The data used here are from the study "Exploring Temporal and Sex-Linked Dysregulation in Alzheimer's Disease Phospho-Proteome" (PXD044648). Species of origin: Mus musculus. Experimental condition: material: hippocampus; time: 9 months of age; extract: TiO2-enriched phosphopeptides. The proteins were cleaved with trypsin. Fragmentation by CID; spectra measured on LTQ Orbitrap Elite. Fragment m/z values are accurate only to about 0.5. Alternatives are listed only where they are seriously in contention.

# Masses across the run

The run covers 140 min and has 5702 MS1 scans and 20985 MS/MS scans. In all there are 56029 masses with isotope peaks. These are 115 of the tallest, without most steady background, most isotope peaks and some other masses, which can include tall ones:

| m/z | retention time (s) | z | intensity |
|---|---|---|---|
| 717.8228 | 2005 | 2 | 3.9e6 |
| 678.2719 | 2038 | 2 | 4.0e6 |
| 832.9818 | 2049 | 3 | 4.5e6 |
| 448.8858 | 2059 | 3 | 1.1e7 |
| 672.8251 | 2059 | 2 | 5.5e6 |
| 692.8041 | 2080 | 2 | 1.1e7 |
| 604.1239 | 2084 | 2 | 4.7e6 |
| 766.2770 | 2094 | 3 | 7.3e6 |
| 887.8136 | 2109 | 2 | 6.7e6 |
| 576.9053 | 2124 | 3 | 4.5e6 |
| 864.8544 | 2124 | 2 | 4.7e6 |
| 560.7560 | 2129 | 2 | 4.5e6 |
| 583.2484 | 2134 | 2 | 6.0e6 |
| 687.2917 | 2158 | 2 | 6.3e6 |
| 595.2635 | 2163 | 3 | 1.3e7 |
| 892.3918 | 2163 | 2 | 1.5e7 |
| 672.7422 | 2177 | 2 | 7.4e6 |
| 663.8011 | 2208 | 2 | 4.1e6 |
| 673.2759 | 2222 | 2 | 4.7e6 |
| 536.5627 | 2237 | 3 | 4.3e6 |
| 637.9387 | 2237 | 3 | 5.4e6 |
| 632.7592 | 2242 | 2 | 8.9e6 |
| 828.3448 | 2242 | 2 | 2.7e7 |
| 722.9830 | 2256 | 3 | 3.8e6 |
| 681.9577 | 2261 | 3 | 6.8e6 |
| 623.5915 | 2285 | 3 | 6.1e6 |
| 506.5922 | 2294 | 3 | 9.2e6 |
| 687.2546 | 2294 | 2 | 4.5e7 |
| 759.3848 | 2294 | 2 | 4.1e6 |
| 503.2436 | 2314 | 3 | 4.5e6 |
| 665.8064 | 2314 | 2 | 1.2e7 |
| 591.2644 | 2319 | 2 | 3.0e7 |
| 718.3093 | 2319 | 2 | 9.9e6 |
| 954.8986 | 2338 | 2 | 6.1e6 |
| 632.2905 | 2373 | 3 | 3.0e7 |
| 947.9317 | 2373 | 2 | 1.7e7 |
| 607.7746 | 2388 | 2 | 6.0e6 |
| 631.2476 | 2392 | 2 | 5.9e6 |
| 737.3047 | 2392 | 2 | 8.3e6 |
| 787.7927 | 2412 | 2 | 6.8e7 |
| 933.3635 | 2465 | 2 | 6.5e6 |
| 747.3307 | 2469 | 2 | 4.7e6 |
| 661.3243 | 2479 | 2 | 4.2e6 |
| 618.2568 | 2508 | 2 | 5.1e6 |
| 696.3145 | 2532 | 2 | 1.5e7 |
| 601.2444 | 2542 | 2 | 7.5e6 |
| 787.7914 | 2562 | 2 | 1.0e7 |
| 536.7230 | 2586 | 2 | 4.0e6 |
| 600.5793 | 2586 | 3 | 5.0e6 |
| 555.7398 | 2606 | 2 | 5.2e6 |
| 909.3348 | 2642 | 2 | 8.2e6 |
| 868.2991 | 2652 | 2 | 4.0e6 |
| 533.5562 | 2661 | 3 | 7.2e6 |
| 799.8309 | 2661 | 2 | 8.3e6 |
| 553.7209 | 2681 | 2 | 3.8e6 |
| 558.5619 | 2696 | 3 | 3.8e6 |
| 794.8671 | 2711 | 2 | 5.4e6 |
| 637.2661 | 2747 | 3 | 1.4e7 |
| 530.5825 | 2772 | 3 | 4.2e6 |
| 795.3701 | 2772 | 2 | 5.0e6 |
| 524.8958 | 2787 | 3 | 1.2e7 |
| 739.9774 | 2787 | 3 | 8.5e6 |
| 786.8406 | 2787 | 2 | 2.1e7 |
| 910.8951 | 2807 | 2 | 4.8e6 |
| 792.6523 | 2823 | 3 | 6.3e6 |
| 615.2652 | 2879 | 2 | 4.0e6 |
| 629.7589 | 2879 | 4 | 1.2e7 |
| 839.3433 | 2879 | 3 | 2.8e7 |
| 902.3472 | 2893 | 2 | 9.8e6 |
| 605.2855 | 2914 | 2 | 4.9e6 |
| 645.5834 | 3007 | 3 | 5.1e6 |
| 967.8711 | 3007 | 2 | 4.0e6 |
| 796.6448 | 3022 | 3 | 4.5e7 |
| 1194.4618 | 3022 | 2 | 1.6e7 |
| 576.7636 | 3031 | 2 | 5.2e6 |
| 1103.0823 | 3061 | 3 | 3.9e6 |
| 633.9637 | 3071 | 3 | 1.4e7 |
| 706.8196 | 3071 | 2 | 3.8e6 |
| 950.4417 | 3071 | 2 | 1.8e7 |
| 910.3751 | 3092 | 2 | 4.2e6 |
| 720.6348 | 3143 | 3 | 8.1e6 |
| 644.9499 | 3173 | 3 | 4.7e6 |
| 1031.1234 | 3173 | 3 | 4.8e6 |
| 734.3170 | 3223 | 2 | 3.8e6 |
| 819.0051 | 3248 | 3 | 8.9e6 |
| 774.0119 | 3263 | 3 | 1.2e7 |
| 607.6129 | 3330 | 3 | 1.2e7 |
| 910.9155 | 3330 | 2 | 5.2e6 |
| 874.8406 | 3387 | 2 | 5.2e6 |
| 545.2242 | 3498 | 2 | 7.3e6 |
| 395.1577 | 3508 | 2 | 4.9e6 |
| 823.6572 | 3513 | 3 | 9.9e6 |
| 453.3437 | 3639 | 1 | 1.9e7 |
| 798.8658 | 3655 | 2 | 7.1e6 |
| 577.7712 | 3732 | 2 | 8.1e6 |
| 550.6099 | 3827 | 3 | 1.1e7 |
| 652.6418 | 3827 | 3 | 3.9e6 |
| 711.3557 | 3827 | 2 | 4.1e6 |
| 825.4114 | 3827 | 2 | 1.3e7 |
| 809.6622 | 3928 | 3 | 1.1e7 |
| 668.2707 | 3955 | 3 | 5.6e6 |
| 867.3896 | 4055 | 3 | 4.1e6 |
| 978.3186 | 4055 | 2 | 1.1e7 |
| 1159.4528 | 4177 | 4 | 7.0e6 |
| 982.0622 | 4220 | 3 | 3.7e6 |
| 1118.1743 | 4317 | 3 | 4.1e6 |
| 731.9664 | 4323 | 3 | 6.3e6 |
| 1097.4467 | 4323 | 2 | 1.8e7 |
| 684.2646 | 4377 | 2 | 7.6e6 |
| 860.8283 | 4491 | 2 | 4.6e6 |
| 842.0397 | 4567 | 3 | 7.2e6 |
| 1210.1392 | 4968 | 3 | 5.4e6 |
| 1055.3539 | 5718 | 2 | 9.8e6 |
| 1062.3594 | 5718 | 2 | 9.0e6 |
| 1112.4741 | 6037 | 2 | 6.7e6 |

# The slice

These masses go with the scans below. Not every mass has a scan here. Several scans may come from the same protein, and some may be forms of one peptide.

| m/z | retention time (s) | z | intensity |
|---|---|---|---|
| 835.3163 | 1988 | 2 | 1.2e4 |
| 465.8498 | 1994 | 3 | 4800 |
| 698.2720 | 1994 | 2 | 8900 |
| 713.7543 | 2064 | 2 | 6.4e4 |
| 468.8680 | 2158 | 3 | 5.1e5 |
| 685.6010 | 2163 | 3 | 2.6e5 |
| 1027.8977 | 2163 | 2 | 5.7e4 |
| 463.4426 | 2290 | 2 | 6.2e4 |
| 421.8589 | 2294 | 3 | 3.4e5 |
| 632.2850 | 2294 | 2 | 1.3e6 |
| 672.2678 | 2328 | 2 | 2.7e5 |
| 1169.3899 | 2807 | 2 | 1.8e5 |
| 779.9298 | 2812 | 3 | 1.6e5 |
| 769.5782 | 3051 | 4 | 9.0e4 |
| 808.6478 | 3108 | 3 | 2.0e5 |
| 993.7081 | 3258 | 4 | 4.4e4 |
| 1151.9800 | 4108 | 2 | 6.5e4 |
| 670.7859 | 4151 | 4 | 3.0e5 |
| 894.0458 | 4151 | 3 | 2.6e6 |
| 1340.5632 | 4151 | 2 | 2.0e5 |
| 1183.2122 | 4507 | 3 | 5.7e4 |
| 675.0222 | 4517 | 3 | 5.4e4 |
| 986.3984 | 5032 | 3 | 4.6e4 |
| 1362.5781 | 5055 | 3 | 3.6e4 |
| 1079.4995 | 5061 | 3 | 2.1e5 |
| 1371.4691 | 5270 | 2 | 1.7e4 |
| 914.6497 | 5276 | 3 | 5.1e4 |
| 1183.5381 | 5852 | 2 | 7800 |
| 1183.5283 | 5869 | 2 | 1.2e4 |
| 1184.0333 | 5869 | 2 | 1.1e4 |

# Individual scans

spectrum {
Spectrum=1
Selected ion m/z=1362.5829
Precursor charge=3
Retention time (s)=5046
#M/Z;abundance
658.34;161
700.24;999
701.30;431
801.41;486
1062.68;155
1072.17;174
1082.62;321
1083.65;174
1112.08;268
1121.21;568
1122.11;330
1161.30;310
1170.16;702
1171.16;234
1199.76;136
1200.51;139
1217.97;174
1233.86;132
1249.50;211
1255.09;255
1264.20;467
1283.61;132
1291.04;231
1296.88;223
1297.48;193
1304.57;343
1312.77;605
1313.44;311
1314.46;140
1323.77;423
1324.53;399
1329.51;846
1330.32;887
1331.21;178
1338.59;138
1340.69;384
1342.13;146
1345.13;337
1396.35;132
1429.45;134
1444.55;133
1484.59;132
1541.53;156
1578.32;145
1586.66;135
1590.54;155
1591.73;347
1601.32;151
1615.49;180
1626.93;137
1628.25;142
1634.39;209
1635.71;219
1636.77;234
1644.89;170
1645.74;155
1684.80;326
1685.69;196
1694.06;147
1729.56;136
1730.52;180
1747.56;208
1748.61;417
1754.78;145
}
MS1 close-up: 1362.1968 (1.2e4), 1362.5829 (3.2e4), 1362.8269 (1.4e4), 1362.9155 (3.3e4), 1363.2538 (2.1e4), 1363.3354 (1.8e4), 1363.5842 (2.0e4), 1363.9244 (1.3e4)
Rank 1: EGNTEEDDLEEEEDLPAASKLT(+79.97)PEDS(+79.97)PALTPPSPFR
P(correct): 55%
Competing matches: EGNTEEDDLEEEEDLPAAS(+79.97)KLTPEDS(+79.97)PALTPPSPFR - 30%
The peaks do not settle the modification site.
Ions assigned for the leading candidate:
  700.24 y6
  1330.32 parent-H3PO4^3+
  1170.16 y21^2+
  1312.77 b24-H3PO4^2+
  1121.21 y21-H3PO4^2+ or y20^2+
  801.41 y7
  701.30 y6 iso1
  1684.80 b30-H2O^2+
  1082.62 y10
  1296.88 b23^2+
  1249.50 y11
  1634.39 b29-H2O^2+ or b14
  1747.56 b15
  1083.65 y10 iso1
  1644.89 b30-H3PO4^2+
  1590.54 y14
  1694.06 b30^2+
  1754.78 y15-NH3
  1199.76 b22-H3PO4^2+
  1729.56 b15-H2O or y31-H3PO4^2+
  1586.66 b28^2+

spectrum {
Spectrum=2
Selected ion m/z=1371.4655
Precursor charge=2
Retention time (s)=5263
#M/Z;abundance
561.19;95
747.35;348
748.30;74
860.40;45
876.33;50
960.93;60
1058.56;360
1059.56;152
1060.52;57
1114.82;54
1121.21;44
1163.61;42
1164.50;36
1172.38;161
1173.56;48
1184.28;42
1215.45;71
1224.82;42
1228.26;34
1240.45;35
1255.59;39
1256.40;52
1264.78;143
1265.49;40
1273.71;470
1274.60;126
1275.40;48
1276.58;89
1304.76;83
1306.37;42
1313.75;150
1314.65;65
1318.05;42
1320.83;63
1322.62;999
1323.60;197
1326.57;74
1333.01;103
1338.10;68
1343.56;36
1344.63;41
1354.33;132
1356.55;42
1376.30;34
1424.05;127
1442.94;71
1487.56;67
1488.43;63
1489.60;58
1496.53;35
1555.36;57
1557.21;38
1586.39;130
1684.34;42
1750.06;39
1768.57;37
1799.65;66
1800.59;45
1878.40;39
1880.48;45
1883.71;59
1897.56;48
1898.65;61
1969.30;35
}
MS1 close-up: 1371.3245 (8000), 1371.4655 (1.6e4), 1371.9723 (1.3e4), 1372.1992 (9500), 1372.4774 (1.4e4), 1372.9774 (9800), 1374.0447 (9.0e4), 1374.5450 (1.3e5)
Rank 1: GDEDFQS(+79.97)DS(+79.97)DS(+79.97)FNPTLWEEQR
P(correct): 75%
Ions assigned:
  1322.62 parent-H3PO4^2+
  1058.56 y8
  747.35 y5
  1172.38 y9
  1059.56 y8 iso1
  1586.39 b13-H3PO4
  561.19 y4
  1276.58 y19-H2O^2+
  748.30 y5 iso1
  1898.65 b16-H3PO4 iso1
  1883.71 y14
  1256.40 b10
  876.33 b8-H3PO4
  1897.56 b16-H3PO4
  1173.56 y9 iso1
  860.40 y6
  1684.34 b13
  1163.61 y17^2+
  1768.57 y13
  1228.26 a10

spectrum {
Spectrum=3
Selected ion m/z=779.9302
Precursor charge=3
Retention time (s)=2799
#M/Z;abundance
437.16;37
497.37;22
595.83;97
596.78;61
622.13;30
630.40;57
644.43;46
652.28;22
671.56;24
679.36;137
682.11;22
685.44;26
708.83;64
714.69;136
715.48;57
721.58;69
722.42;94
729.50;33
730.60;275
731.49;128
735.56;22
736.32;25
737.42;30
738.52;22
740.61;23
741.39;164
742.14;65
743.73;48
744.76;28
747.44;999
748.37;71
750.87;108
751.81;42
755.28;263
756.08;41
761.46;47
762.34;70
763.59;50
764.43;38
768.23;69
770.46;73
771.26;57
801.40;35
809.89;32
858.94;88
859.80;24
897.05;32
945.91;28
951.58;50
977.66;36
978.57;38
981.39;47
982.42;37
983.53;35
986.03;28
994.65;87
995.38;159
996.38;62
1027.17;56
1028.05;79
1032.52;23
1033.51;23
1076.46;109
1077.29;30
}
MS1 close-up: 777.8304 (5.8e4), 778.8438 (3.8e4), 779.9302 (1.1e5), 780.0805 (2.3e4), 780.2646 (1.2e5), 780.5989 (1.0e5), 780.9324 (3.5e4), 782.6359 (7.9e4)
Rank 1: SVYSGQDDES(+79.97)PES(+79.97)S(+79.97)PEEQK
P(correct): 98%
Ions assigned:
  747.44 parent-H3PO4^3+
  679.36 y10^2+
  1076.46 y17^2+
  595.83 y9^2+
  722.42 b13-H3PO4^2+
  858.94 y13^2+
  994.65 y16^2+
  981.39 b9
  982.42 b9 iso1
  437.16 b4
  737.42 b7
  622.13 b6

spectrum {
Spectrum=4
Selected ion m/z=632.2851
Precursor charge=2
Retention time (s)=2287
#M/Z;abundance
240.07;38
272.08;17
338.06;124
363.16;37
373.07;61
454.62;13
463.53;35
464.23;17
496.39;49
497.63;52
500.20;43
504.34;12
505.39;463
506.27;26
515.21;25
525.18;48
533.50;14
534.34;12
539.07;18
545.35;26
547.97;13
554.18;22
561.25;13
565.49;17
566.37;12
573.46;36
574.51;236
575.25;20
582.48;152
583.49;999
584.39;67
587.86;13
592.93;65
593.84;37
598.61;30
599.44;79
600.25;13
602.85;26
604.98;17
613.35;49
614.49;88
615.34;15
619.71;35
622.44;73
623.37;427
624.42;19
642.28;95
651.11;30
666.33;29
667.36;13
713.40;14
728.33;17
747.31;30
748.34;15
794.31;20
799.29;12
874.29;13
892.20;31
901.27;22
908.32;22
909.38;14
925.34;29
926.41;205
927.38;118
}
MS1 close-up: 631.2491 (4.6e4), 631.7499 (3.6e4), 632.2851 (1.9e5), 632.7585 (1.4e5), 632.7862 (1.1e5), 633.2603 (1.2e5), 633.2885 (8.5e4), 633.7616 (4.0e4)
Rank 1: VGT(+79.97)PTDIHSEK
P(correct): 99%
Ions assigned:
  583.49 parent-H3PO4^2+
  505.39 y9-H3PO4^2+
  623.37 parent-H2O^2+
  926.41 y8
  338.06 b3
  927.38 y8 iso1
  613.35 y5
  500.20 y4
  240.07 b3-H3PO4
  363.16 y3
  651.11 b6
  666.33 b7-H3PO4
  554.18 y9^2+
  908.32 y8-H2O
  901.27 b8
  667.36 b7-H3PO4 iso1

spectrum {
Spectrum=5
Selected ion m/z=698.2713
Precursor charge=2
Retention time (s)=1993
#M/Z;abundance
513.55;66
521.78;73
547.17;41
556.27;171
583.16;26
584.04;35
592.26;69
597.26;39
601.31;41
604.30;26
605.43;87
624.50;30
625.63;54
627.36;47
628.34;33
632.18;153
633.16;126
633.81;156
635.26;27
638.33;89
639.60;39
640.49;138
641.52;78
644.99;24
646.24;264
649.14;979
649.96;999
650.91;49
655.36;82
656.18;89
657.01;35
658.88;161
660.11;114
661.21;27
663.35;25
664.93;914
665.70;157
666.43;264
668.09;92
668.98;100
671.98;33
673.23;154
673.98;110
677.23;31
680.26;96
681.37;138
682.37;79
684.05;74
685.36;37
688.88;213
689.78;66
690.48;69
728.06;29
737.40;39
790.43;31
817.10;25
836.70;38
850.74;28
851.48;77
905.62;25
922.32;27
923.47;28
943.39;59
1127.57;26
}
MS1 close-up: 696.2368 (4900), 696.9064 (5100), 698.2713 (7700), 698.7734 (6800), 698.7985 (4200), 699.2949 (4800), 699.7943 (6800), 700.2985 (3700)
Rank 1: ADS(+79.97)VC(+57.02)DGHAAGQK
P(correct): 99%
Ions assigned:
  649.14 parent-H3PO4^2+
  556.27 y11-H3PO4^2+
  605.43 y11^2+
  943.39 y9
  728.06 b6
  922.32 b8

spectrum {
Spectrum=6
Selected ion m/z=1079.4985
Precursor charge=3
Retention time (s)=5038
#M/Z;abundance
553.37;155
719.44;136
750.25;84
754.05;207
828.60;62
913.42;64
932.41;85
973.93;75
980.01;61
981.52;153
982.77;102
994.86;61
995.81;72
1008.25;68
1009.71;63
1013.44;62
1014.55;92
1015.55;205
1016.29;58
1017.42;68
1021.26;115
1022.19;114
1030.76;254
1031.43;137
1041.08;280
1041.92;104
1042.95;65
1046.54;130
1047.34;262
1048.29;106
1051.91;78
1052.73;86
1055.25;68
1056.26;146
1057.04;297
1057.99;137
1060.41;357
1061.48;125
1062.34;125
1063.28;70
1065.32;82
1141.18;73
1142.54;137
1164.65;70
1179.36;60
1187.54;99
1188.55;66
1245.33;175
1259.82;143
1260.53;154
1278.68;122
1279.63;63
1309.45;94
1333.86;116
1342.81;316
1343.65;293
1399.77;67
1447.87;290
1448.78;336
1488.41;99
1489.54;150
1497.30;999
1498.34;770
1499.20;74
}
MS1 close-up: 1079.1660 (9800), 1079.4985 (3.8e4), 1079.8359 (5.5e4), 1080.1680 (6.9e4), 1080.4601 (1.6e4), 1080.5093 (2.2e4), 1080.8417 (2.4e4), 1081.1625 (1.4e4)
Rank 1: VQPPSPLPSS(+79.97)IDSNSS(+79.97)PEEATQFQPIVPK
P(correct): 10%
Competing matches: VQPPSPLPS(+79.97)SIDSNSS(+79.97)PEEATQFQPIVPK - 10%; VQPPSPLPSSIDS(+79.97)NSS(+79.97)PEEATQFQPIVPK - 10%; VQPPSPLPSSIDSNS(+79.97)S(+79.97)PEEATQFQPIVPK - 5%
The peaks do not settle the modification site.
Ions assigned for the leading candidate:
  1497.30 b27^2+
  1342.81 b24^2+
  1447.87 b26^2+ or y26-H2O^2+
  553.37 y5
  981.52 b18-H2O^2+
  1259.82 y22^2+
  719.44 b7
  1278.68 b23^2+
  1333.86 b24-H2O^2+
  1488.41 b27-H2O^2+
  750.25 b14^2+
  1141.18 b21^2+
  1055.25 b19^2+

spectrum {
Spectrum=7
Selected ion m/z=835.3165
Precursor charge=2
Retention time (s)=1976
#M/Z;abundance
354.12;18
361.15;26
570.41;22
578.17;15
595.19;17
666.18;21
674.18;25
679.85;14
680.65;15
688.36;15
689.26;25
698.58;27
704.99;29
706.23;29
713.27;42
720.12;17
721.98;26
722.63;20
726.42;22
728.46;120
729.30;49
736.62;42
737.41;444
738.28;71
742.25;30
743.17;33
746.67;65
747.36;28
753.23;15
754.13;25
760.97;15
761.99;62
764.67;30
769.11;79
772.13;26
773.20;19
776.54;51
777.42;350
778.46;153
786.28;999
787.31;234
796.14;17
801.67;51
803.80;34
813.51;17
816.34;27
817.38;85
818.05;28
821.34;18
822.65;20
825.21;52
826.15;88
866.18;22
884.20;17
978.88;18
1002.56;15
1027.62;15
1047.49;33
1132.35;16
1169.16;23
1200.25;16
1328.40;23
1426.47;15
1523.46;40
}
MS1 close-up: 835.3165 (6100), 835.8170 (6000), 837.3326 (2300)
Rank 1: DKKES(+79.97)TDES(+79.97)EVDK
P(correct): 60%
Competing matches: DKKES(+79.97)T(+79.97)DESEVDK - 35%
The peaks do not settle the modification site.
Ions assigned for the leading candidate:
  777.42 y12^2+
  826.15 parent-H2O^2+
  713.27 b12-H3PO4^2+
  1523.46 b12
  361.15 y3
  1328.40 y11-H3PO4
  1169.16 y9
  866.18 b7-H2O
  570.41 b5-H3PO4
  688.36 y6-H3PO4

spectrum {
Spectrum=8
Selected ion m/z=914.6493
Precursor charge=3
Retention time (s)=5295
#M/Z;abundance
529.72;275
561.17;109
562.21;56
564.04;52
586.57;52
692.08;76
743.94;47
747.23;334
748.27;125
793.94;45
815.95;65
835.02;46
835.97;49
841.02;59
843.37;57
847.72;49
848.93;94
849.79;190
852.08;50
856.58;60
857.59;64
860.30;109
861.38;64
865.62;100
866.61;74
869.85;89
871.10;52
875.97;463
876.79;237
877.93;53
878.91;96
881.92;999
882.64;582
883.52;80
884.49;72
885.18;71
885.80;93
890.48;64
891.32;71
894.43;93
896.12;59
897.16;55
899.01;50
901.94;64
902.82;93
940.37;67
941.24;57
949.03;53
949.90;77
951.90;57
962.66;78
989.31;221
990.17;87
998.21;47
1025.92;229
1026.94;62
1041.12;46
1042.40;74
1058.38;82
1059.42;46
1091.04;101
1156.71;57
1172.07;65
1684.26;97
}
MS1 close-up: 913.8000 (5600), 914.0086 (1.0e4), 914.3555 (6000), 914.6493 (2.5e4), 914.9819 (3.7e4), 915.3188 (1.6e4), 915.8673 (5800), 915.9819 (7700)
Rank 1: GDEDFQS(+79.97)DS(+79.97)DS(+79.97)FNPTLWEEQR
P(correct): 80%
Ions assigned:
  881.92 parent-H3PO4^3+
  875.97 y13-H2O^2+
  747.23 y5
  529.72 y8^2+
  1025.92 y15^2+
  989.31 b16-H2O^2+
  748.27 y5 iso1
  561.17 y4
  860.30 y6
  1091.04 b17^2+
  1684.26 b13
  1058.38 y8
  692.08 b6
  1042.40 b17-H3PO4^2+
  891.32 b14^2+
  1172.07 y18-H3PO4^2+
  861.38 y6 iso1
  843.37 y6-NH3
  564.04 b5
  835.97 y13-H3PO4^2+
  743.94 y11^2+
  998.21 b16^2+
  1059.42 y8 iso1

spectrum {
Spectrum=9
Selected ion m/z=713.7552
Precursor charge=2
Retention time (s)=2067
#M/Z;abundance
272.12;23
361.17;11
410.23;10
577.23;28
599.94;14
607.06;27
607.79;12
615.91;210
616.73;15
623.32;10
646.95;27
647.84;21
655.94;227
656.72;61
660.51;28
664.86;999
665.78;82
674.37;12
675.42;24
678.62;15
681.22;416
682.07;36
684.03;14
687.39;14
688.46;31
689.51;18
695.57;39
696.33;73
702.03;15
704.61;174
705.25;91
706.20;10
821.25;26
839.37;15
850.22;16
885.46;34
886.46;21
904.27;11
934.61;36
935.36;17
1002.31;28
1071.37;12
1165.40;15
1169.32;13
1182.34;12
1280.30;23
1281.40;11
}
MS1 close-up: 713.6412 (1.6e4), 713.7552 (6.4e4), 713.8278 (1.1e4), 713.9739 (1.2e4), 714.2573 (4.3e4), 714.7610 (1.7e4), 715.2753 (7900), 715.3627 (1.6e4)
Rank 1: KES(+79.97)T(+79.97)DESEVDK
P(correct): 99%
Ions assigned:
  664.86 parent-H3PO4^2+
  704.61 parent-H2O^2+
  1002.31 y8
  577.23 y5
  821.25 y7
  839.37 b7-H3PO4
  1071.37 y9-H3PO4
  1182.34 b10-H3PO4
  361.17 y3
  904.27 y8-H3PO4

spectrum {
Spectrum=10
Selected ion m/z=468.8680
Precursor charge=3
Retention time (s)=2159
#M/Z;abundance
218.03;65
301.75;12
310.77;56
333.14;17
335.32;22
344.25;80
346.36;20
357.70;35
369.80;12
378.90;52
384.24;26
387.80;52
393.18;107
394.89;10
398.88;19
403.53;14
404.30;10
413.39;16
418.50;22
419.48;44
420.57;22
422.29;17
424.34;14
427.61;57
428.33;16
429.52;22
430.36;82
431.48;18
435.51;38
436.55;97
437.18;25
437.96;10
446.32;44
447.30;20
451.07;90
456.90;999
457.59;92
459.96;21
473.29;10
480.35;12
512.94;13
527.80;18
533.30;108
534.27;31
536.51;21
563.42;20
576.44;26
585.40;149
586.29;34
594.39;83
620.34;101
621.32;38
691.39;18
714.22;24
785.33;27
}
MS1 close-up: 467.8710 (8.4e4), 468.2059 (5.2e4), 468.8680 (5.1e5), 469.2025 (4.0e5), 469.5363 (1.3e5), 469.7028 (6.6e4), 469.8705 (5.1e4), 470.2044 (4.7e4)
Rank 1: S(+79.97)KSESDASSLDAK
P(correct): 50%
Competing matches: SKS(+79.97)ESDASSLDAK - 35%; SKSES(+79.97)DASSLDAK - 10%
The peaks do not settle the modification site.
Ions assigned for the leading candidate:
  585.40 b11-H2O^2+
  533.30 y5
  393.18 b7^2+
  620.34 y6
  594.39 b11^2+
  344.25 b7-H3PO4^2+
  218.03 y2
  310.77 y6^2+
  387.80 b8-H3PO4^2+
  446.32 y4
  621.32 y6 iso1
  357.70 b6^2+
  534.27 y5 iso1
  785.33 b7
  714.22 b6

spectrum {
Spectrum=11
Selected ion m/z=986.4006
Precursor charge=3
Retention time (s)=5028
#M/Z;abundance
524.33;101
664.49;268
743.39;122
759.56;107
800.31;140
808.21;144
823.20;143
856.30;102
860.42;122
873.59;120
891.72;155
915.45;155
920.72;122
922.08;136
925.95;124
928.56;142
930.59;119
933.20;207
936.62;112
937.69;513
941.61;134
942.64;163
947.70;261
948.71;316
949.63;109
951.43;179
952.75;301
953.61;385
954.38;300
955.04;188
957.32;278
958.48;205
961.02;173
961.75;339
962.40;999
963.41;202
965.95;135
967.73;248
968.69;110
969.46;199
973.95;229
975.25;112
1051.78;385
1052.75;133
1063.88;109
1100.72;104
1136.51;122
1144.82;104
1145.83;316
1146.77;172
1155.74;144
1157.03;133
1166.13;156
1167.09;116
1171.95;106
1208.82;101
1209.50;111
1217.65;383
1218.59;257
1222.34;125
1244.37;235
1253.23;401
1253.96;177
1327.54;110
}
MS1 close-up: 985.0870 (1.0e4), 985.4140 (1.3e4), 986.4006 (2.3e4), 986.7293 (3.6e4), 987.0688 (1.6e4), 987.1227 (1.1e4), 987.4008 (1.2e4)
Rank 1: not identified

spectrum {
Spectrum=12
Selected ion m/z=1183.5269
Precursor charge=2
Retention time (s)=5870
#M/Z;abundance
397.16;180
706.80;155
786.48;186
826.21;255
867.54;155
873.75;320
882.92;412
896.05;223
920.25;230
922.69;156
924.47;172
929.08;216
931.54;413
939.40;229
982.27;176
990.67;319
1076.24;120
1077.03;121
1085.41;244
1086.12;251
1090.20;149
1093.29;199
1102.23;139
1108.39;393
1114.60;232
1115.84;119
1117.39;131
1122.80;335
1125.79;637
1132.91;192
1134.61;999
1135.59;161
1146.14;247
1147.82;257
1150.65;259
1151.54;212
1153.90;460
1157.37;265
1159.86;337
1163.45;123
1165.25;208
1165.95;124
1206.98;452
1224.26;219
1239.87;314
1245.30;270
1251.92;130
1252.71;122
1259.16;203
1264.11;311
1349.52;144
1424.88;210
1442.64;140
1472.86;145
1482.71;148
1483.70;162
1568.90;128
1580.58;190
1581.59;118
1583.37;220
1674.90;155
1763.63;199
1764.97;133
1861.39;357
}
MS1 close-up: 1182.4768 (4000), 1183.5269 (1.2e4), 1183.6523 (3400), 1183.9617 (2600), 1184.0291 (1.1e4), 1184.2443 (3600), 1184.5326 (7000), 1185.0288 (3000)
Rank 1: DEFLPALSLQSGALGGSS(+79.97)ES(+79.97)LK
P(correct): 30%
Competing matches: DEFLPALSLQSGALGGS(+79.97)SES(+79.97)LK - 30%; DEFLPALSLQSGALGGS(+79.97)S(+79.97)ESLK - 30%
The peaks do not settle the modification site.
Ions assigned for the leading candidate:
  1134.61 parent-H3PO4^2+
  1125.79 y21^2+
  931.54 y18^2+
  882.92 y17^2+
  1108.39 y10
  826.21 y8-H3PO4
  1114.60 b10
  939.40 y9-H3PO4
  1424.88 b14-H2O
  1165.25 y11
  1580.58 y15
  786.48 b7
  924.47 y8
  1482.71 y15-H3PO4 or b15-NH3
  1442.64 b14
  1764.97 y17
  1077.03 y21-H3PO4^2+
  1581.59 y15 iso1

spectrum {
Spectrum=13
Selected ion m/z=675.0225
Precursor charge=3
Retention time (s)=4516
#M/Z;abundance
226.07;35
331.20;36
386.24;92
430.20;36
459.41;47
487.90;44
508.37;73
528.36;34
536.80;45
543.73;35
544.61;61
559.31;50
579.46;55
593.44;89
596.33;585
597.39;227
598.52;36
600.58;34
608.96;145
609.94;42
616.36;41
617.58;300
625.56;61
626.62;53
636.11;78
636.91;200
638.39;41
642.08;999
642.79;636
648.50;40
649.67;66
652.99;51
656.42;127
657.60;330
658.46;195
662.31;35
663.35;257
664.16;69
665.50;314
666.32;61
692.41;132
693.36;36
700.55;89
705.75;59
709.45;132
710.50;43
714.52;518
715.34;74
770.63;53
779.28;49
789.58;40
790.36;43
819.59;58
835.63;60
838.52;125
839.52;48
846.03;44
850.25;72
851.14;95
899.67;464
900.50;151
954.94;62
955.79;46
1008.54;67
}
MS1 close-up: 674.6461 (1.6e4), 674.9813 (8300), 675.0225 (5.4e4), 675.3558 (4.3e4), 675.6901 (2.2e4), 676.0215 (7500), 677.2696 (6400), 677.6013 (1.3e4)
Rank 1: PQGAIRS(+79.97)PQGLELPLPNR
P(correct): 99%
Ions assigned:
  642.08 parent-H3PO4^3+
  596.33 y5
  714.52 b13^2+
  899.67 y16^2+
  657.60 b12^2+
  665.50 b13-H3PO4^2+
  617.58 y11^2+
  597.39 y5 iso1
  636.91 y17-H2O^3+
  608.96 b12-H3PO4^2+ or y11-NH3^2+
  709.45 y6
  692.41 b7-H3PO4 or y6-NH3
  838.52 y7
  386.24 y3
  593.44 b11^2+
  508.37 b9^2+
  1008.54 y9
  544.61 b11-H3PO4^2+
  835.63 y14^2+
  839.52 y7 iso1
  459.41 b9-H3PO4^2+
  536.80 b10^2+
  487.90 b10-H3PO4^2+
  790.36 b7
  710.50 y6 iso1
  789.58 b8-H3PO4
  226.07 b2

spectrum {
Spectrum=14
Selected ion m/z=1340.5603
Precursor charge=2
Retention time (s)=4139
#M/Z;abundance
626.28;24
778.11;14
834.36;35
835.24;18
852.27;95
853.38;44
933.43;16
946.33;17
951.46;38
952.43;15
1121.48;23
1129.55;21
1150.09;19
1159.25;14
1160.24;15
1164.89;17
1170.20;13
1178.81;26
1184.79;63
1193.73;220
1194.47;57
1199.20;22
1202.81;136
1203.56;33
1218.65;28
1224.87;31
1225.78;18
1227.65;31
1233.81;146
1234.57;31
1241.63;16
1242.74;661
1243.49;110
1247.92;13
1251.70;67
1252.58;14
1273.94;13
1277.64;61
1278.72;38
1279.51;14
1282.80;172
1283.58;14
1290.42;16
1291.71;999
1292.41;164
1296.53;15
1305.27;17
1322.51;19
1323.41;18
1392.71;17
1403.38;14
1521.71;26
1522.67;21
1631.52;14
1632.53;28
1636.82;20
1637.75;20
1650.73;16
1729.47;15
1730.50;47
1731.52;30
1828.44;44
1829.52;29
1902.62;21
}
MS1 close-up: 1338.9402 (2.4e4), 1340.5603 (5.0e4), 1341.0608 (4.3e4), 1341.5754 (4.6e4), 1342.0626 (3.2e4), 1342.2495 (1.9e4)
Rank 1: KGS(+79.97)S(+79.97)EES(+79.97)VDEDRGLVPEPLPTAK
P(correct): 95%
Ions assigned:
  1291.71 parent-H3PO4^2+
  852.27 y8
  1277.64 y12
  1730.50 b15-H3PO4
  1828.44 b15
  853.38 y8 iso1
  951.46 y9
  1278.72 y12 iso1
  834.36 y8-H2O
  1227.65 y22-H3PO4^2+
  1731.52 b15-H3PO4 iso1
  1829.52 b15 iso1
  1218.65 b22-H3PO4^2+
  1521.71 y14
  626.28 y6
  1121.48 y11
  1199.20 y21-H3PO4^2+
  1902.62 y17
  1522.67 y14 iso1
  1637.75 y15 iso1
  1636.82 y15
  1305.27 b11-H3PO4
  1729.47 b14
  952.43 y9 iso1
  1631.52 b14-H3PO4

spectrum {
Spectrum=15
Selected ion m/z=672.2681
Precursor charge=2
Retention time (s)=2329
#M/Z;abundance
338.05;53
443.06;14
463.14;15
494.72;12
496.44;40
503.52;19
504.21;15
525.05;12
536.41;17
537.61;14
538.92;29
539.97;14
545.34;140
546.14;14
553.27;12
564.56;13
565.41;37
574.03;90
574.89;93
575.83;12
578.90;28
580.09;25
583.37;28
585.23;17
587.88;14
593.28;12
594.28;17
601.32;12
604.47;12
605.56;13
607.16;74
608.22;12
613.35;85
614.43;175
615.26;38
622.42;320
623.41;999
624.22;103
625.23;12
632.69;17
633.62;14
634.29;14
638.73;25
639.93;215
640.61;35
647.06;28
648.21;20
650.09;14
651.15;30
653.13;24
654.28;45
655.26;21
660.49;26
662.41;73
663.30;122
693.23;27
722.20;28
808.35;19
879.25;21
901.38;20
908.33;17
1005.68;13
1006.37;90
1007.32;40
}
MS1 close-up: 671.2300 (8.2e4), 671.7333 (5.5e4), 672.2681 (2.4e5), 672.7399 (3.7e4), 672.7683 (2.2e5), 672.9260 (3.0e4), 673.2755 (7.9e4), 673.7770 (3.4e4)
Against scan 4, this peptide measures about 79.97 Da heavier. The peaks in common include scan 4's b3, b6 and b8. Shifted by that mass: scan 4's y5 to 693.23, y8 to 1006.37.
Rank 1: VGT(+79.97)PTDIHS(+79.97)EK
P(correct): 99%
Ions assigned:
  623.41 parent-H3PO4^2+
  622.42 y10^2+
  545.34 y9-H3PO4^2+
  663.30 parent-H2O^2+
  1006.37 y8
  574.03 y10-H3PO4^2+
  338.05 b3
  1007.32 y8 iso1
  651.15 b6
  693.23 y5
  901.38 b8
  553.27 b6-H3PO4

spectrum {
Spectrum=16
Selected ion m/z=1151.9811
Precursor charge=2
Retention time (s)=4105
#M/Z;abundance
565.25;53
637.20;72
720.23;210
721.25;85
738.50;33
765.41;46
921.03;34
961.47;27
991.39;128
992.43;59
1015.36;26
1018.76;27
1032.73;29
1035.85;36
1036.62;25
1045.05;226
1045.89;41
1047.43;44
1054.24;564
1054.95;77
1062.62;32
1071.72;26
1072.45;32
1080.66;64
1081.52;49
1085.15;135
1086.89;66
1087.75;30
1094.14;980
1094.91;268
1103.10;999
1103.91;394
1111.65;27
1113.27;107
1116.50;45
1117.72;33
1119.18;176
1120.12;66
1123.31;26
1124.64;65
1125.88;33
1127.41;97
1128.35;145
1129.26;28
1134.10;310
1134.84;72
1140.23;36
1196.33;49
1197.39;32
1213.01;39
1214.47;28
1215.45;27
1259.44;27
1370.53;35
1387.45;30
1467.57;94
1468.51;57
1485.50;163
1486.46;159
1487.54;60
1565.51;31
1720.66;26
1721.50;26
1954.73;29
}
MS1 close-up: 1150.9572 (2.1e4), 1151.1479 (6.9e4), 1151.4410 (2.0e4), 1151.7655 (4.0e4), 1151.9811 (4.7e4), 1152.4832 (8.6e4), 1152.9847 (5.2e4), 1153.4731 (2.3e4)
Rank 1: HEGLAET(+79.97)PETS(+79.97)PESLSFSPK
P(correct): 35%
Competing matches: HEGLAETPET(+79.97)S(+79.97)PESLSFSPK - 30%; HEGLAETPETS(+79.97)PES(+79.97)LSFSPK - 15%
The peaks do not settle the modification site.
Ions assigned for the leading candidate:
  1103.10 parent-H3PO4^2+
  720.23 b7-H3PO4
  1485.50 y13
  1486.46 y13 iso1
  1128.35 b10-NH3
  991.39 y9
  1127.41 b10-H2O
  1467.57 y13-H2O
  721.25 b7-H3PO4 iso1
  637.20 b6
  992.43 y9 iso1
  565.25 y5
  765.41 y7
  1047.43 b10-H3PO4
  1370.53 y12-H2O
  1387.45 y13-H3PO4
  1954.73 b17-H2O
  1129.26 b10-NH3 iso1
  1214.47 b11-H3PO4
  1259.44 y11
  1215.45 b11-H3PO4 iso1
  1720.66 b15-H2O
  1721.50 b15-H2O iso1

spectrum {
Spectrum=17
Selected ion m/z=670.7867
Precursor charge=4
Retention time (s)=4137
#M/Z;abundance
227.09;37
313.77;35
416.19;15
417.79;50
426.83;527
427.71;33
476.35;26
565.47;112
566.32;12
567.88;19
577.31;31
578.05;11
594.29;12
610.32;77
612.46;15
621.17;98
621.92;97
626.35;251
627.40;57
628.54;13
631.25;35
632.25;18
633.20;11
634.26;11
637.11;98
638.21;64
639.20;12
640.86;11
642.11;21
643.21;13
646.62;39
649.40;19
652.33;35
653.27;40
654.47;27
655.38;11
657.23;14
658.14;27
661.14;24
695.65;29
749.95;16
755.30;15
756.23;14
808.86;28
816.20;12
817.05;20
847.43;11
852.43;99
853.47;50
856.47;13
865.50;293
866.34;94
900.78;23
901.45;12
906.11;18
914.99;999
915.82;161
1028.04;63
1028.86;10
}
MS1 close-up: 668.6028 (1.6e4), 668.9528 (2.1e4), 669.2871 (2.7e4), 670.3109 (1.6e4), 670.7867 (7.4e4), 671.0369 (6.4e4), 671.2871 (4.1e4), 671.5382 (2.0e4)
Rank 1: KGS(+79.97)S(+79.97)EES(+79.97)VDEDRGLVPEPLPTAK
P(correct): 85%
Ions assigned:
  914.99 b15^2+
  426.83 y12^3+ or y8^2+
  865.50 b14^2+
  626.35 y6
  852.43 y8
  621.17 a5
  627.40 y6 iso1
  853.47 y8 iso1
  313.77 y6^2+
  808.86 b13^2+
  476.35 y9^2+

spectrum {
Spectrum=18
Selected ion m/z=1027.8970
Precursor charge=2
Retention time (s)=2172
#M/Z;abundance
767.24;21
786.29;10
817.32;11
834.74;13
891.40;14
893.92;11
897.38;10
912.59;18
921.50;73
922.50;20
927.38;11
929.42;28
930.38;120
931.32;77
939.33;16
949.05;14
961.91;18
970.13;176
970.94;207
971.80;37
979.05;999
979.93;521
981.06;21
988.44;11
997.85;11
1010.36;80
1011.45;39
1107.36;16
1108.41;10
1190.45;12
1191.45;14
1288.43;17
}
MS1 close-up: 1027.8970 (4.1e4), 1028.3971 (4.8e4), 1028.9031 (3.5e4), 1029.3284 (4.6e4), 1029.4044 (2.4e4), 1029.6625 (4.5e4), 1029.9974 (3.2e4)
Rank 1: DSLAHQDT(+79.97)C(+57.02)ENDREER
P(correct): 85%
Competing matches: DS(+79.97)LAHQDTC(+57.02)ENDREER - 5%
The peaks do not settle the modification site.
Ions assigned for the leading candidate:
  979.05 parent-H3PO4^2+
  970.13 y15^2+
  930.38 y7-NH3 or b8-H2O
  1010.36 b9-H3PO4
  921.50 y15-H3PO4^2+
  1011.45 b9-H3PO4 iso1
  929.42 y7-H2O
  767.24 b7
  1190.45 y9-H3PO4

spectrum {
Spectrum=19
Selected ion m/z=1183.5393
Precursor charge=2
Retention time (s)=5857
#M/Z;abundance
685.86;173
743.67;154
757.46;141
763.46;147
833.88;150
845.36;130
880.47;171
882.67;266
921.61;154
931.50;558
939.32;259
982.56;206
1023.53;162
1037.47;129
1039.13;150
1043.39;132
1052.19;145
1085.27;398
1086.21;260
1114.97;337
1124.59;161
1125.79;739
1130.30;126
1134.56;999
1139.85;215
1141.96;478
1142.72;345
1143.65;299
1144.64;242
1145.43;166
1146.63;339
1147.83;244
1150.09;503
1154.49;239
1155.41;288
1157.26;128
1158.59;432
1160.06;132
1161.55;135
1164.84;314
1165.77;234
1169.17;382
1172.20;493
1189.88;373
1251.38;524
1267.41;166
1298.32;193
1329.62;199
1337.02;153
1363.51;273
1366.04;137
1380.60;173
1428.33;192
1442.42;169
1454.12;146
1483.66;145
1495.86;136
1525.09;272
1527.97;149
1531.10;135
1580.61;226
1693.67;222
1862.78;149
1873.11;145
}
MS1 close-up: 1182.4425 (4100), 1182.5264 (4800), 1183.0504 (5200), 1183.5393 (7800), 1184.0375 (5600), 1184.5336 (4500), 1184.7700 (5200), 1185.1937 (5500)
Rank 1: DEFLPALSLQSGALGGS(+79.97)SES(+79.97)LK
P(correct): 30%
Competing matches: DEFLPALSLQSGALGGS(+79.97)S(+79.97)ESLK - 30%; DEFLPALSLQSGALGGSS(+79.97)ES(+79.97)LK - 20%
The peaks do not settle the modification site.
Ions assigned for the leading candidate:
  1134.56 parent-H3PO4^2+
  931.50 y18^2+
  1363.51 y13-NH3
  882.67 y18-H3PO4^2+ or y17^2+
  939.32 y9-H3PO4
  1154.49 y12-H3PO4
  1580.61 y15
  1693.67 y16
  1329.62 b13
  1380.60 y13
  845.36 a8
  1037.47 y9

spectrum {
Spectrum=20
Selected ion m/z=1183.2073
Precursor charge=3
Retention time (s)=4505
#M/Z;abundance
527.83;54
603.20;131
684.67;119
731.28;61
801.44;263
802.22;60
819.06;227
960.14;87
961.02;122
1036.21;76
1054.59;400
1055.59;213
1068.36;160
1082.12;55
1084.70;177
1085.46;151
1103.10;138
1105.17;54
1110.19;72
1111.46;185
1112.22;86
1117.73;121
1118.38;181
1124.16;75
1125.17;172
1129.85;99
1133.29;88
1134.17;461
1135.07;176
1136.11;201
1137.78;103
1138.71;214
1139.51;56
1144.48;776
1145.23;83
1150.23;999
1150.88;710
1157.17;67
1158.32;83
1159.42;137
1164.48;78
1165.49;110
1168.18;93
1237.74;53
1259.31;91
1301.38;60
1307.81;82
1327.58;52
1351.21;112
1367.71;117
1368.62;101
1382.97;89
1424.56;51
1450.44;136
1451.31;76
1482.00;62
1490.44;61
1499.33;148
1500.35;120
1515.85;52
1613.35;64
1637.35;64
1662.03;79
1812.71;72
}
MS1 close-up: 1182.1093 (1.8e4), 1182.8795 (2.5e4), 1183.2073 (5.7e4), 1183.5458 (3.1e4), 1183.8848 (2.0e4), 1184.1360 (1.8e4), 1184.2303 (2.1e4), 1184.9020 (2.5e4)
Rank 1: HSGTS(+79.97)PQASPALLTEEGS(+79.97)PTAPTDPILKPEETK isolated at M+1
P(correct): 35%
Competing matches: HSGT(+79.97)SPQ(+0.98)ASPALLTEEGS(+79.97)PTAPTDPILKPEETK - 20%; HS(+79.97)GTSPQASPALLTEEGS(+79.97)PTAPTDPILKPEETK isolated at M+1 - 10%; HSGTS(+79.97)PQASPALLT(+79.97)EEGSPTAPTDPILKPEETK isolated at M+1 - 5%
Ions assigned for the leading candidate:
  1150.23 parent-H3PO4^3+
  1134.17 b32^3+
  1054.59 y9
  819.06 y15^2+
  1055.59 y9 iso1
  1118.38 y21-H3PO4^2+
  1499.33 y28^2+
  1450.44 y28-H3PO4^2+ or y27^2+
  603.20 y5
  684.67 y12^2+
  1367.71 y12
  1351.21 y25^2+
  1368.62 y12 iso1
  1259.31 y23^2+
  1307.81 y24^2+
  1662.03 y31^2+
  1812.71 b18-H3PO4
  731.28 y6
  1490.44 y28-H2O^2+
  527.83 y9^2+
  1327.58 b13

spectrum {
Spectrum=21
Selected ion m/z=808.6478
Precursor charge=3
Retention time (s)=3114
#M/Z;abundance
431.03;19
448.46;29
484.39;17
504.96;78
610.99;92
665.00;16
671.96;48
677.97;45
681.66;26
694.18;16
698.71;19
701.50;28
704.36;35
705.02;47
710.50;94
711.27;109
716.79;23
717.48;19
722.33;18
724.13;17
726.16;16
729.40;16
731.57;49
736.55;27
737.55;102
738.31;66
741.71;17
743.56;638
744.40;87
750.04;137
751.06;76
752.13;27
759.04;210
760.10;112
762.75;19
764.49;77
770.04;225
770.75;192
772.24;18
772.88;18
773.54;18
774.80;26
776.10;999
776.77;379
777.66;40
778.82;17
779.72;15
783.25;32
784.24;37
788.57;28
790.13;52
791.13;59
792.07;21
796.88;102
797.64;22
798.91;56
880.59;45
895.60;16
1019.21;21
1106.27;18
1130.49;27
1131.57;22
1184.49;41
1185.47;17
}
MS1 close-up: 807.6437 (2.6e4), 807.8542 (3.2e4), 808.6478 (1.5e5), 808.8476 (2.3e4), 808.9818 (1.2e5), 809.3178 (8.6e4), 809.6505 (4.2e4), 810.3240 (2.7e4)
Rank 1: T(+79.97)NS(+79.97)SDSERS(+79.97)PDLGHSTQIPR
P(correct): 25%
Competing matches: T(+79.97)NSS(+79.97)DSERS(+79.97)PDLGHSTQIPR - 15%; TNS(+79.97)S(+79.97)DSERS(+79.97)PDLGHSTQIPR - 15%
The peaks do not settle the modification site.
Ions assigned for the leading candidate:
  776.10 parent-H3PO4^3+
  710.50 y18^3+
  610.99 y11^2+
  504.96 y9^2+
  880.59 y15^2+
  783.25 b7-H3PO4
  701.50 y6
  1019.21 b8-H2O

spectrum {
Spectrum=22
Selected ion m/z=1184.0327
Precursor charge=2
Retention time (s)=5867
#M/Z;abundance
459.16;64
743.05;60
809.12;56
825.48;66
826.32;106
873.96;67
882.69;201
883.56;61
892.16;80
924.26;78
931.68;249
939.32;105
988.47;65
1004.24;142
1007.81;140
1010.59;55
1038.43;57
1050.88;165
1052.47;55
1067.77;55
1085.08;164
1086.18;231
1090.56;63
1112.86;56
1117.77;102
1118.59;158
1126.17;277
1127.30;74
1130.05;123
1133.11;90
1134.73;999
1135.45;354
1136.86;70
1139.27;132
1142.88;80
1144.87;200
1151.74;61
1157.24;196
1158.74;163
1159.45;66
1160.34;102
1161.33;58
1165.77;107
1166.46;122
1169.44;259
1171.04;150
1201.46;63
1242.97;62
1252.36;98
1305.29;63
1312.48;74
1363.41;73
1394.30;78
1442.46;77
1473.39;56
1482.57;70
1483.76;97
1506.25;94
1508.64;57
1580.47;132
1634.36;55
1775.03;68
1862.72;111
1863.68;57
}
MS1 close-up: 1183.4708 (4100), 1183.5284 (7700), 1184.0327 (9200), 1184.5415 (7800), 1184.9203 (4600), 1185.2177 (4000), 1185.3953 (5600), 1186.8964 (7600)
Rank 1: DEFLPALSLQSGALGGS(+79.97)SES(+79.97)LK isolated at M+1
P(correct): 35%
Competing matches: DEFLPALSLQSGALGGSS(+79.97)ES(+79.97)LK isolated at M+1 - 35%; DEFLPALSLQSGALGGS(+79.97)S(+79.97)ESLK isolated at M+1 - 20%
The peaks do not settle the modification site.
Ions assigned for the leading candidate:
  1134.73 parent-H3PO4^2+
  1126.17 y21^2+
  931.68 y18^2+
  882.69 y18-H3PO4^2+ or y17^2+
  1580.47 y15
  826.32 y8-H3PO4
  939.32 y9-H3PO4
  1252.36 y12
  924.26 y8
  1363.41 y13-NH3
  873.96 y17-H2O^2+
  1090.56 y10-H2O
  1201.46 b11
  1010.59 y10-H3PO4

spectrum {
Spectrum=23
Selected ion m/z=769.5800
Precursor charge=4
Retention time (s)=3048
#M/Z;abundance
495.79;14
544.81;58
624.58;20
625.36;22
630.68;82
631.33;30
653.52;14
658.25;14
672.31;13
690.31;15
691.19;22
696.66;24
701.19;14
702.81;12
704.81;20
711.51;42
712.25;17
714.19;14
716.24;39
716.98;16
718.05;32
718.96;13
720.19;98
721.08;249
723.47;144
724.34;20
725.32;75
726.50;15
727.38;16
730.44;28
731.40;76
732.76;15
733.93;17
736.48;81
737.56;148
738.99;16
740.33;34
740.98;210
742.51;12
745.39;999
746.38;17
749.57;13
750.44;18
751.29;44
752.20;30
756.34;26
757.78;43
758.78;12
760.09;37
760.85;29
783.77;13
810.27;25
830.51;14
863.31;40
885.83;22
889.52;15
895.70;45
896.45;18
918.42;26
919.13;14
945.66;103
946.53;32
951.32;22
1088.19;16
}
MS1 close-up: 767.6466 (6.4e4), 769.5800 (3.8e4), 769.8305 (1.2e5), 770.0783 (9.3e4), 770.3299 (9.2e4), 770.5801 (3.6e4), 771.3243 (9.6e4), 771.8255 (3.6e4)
Rank 1: unidentified

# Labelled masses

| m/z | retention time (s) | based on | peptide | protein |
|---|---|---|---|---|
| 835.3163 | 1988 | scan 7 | DKKES(+79.97)TDES(+79.97)EVDK (site uncertain) | Lrrc7 |
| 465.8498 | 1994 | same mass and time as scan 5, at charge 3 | ADS(+79.97)VC(+57.02)DGHAAGQK | Bcas1 |
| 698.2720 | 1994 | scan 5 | ADS(+79.97)VC(+57.02)DGHAAGQK | Bcas1 |
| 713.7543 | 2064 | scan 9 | KES(+79.97)T(+79.97)DESEVDK | Lrrc7 |
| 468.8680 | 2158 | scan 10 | S(+79.97)KSESDASSLDAK (site uncertain) | Ank2 |
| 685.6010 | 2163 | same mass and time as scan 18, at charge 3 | DSLAHQDT(+79.97)C(+57.02)ENDREER (site uncertain) | Ank2 |
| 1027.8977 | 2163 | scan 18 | DSLAHQDT(+79.97)C(+57.02)ENDREER (site uncertain) | Ank2 |
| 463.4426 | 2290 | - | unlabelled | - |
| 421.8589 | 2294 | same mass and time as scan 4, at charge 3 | VGT(+79.97)PTDIHSEK | Ank2 |
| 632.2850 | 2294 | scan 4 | VGT(+79.97)PTDIHSEK | Ank2 |
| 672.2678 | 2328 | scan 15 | VGT(+79.97)PTDIHS(+79.97)EK | Ank2 |
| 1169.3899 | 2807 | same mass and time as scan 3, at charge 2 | SVYSGQDDES(+79.97)PES(+79.97)S(+79.97)PEEQK | Ank2 |
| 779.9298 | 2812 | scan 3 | SVYSGQDDES(+79.97)PES(+79.97)S(+79.97)PEEQK | Ank2 |
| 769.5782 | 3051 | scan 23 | unlabelled | - |
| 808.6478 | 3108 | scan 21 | T(+79.97)NS(+79.97)SDSERS(+79.97)PDLGHSTQIPR (only a guess) | Pacs1, if the peptide is right |
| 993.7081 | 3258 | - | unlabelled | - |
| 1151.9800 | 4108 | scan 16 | HEGLAET(+79.97)PETS(+79.97)PESLSFSPK (only a guess) | Ank2, if the peptide is right |
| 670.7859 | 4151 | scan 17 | KGS(+79.97)S(+79.97)EES(+79.97)VDEDRGLVPEPLPTAK | Ank2 |
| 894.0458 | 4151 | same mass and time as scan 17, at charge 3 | KGS(+79.97)S(+79.97)EES(+79.97)VDEDRGLVPEPLPTAK | Ank2 |
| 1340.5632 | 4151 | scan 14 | KGS(+79.97)S(+79.97)EES(+79.97)VDEDRGLVPEPLPTAK | Ank2 |
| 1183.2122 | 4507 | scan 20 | HSGTS(+79.97)PQASPALLTEEGS(+79.97)PTAPTDPILKPEETK isolated at M+1 (only a guess) | Lmtk2, if the peptide is right |
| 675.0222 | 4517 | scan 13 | PQGAIRS(+79.97)PQGLELPLPNR | Ank2 |
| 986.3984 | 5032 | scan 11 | unlabelled | - |
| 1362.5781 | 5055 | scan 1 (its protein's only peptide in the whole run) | EGNTEEDDLEEEEDLPAASKLT(+79.97)PEDS(+79.97)PALTPPSPFR (site uncertain) | Grm1 (rests on one peptide) |
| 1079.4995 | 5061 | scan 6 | VQPPSPLPSS(+79.97)IDSNSS(+79.97)PEEATQFQPIVPK (only a guess) | Ank2, if the peptide is right |
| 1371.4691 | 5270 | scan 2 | GDEDFQS(+79.97)DS(+79.97)DS(+79.97)FNPTLWEEQR (uncertain) | Lrrc7, if the peptide is right |
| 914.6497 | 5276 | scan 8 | GDEDFQS(+79.97)DS(+79.97)DS(+79.97)FNPTLWEEQR (uncertain) | Lrrc7, if the peptide is right |
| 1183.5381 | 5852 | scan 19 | DEFLPALSLQSGALGGS(+79.97)SES(+79.97)LK (only a guess) | Ank2, if the peptide is right |
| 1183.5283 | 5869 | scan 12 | DEFLPALSLQSGALGGSS(+79.97)ES(+79.97)LK (site uncertain) | Ank2 |
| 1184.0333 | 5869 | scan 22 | DEFLPALSLQSGALGGS(+79.97)SES(+79.97)LK isolated at M+1 (site uncertain) | Ank2 |

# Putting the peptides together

- Scans 3, 4, 10, 12, 13, 14, 15, 17, 18 and 22: 7 peptides of Ankyrin-2 (Ank2, Q8C8R3). These scans cover residues 1697-1719, 2148-2169, 2230-2240, 2358-2375, 2770-2785, 3217-3235 and 3341-3353 of its 3898 residues. Scans 6, 16 and 19 may belong here too.
- Scans 7 and 9: 2 peptides of Leucine-rich repeat-containing protein 7 (Lrrc7, Q80TE7). These scans cover residues 662-674 of its 1490 residues. Scans 2 and 8 may belong here too.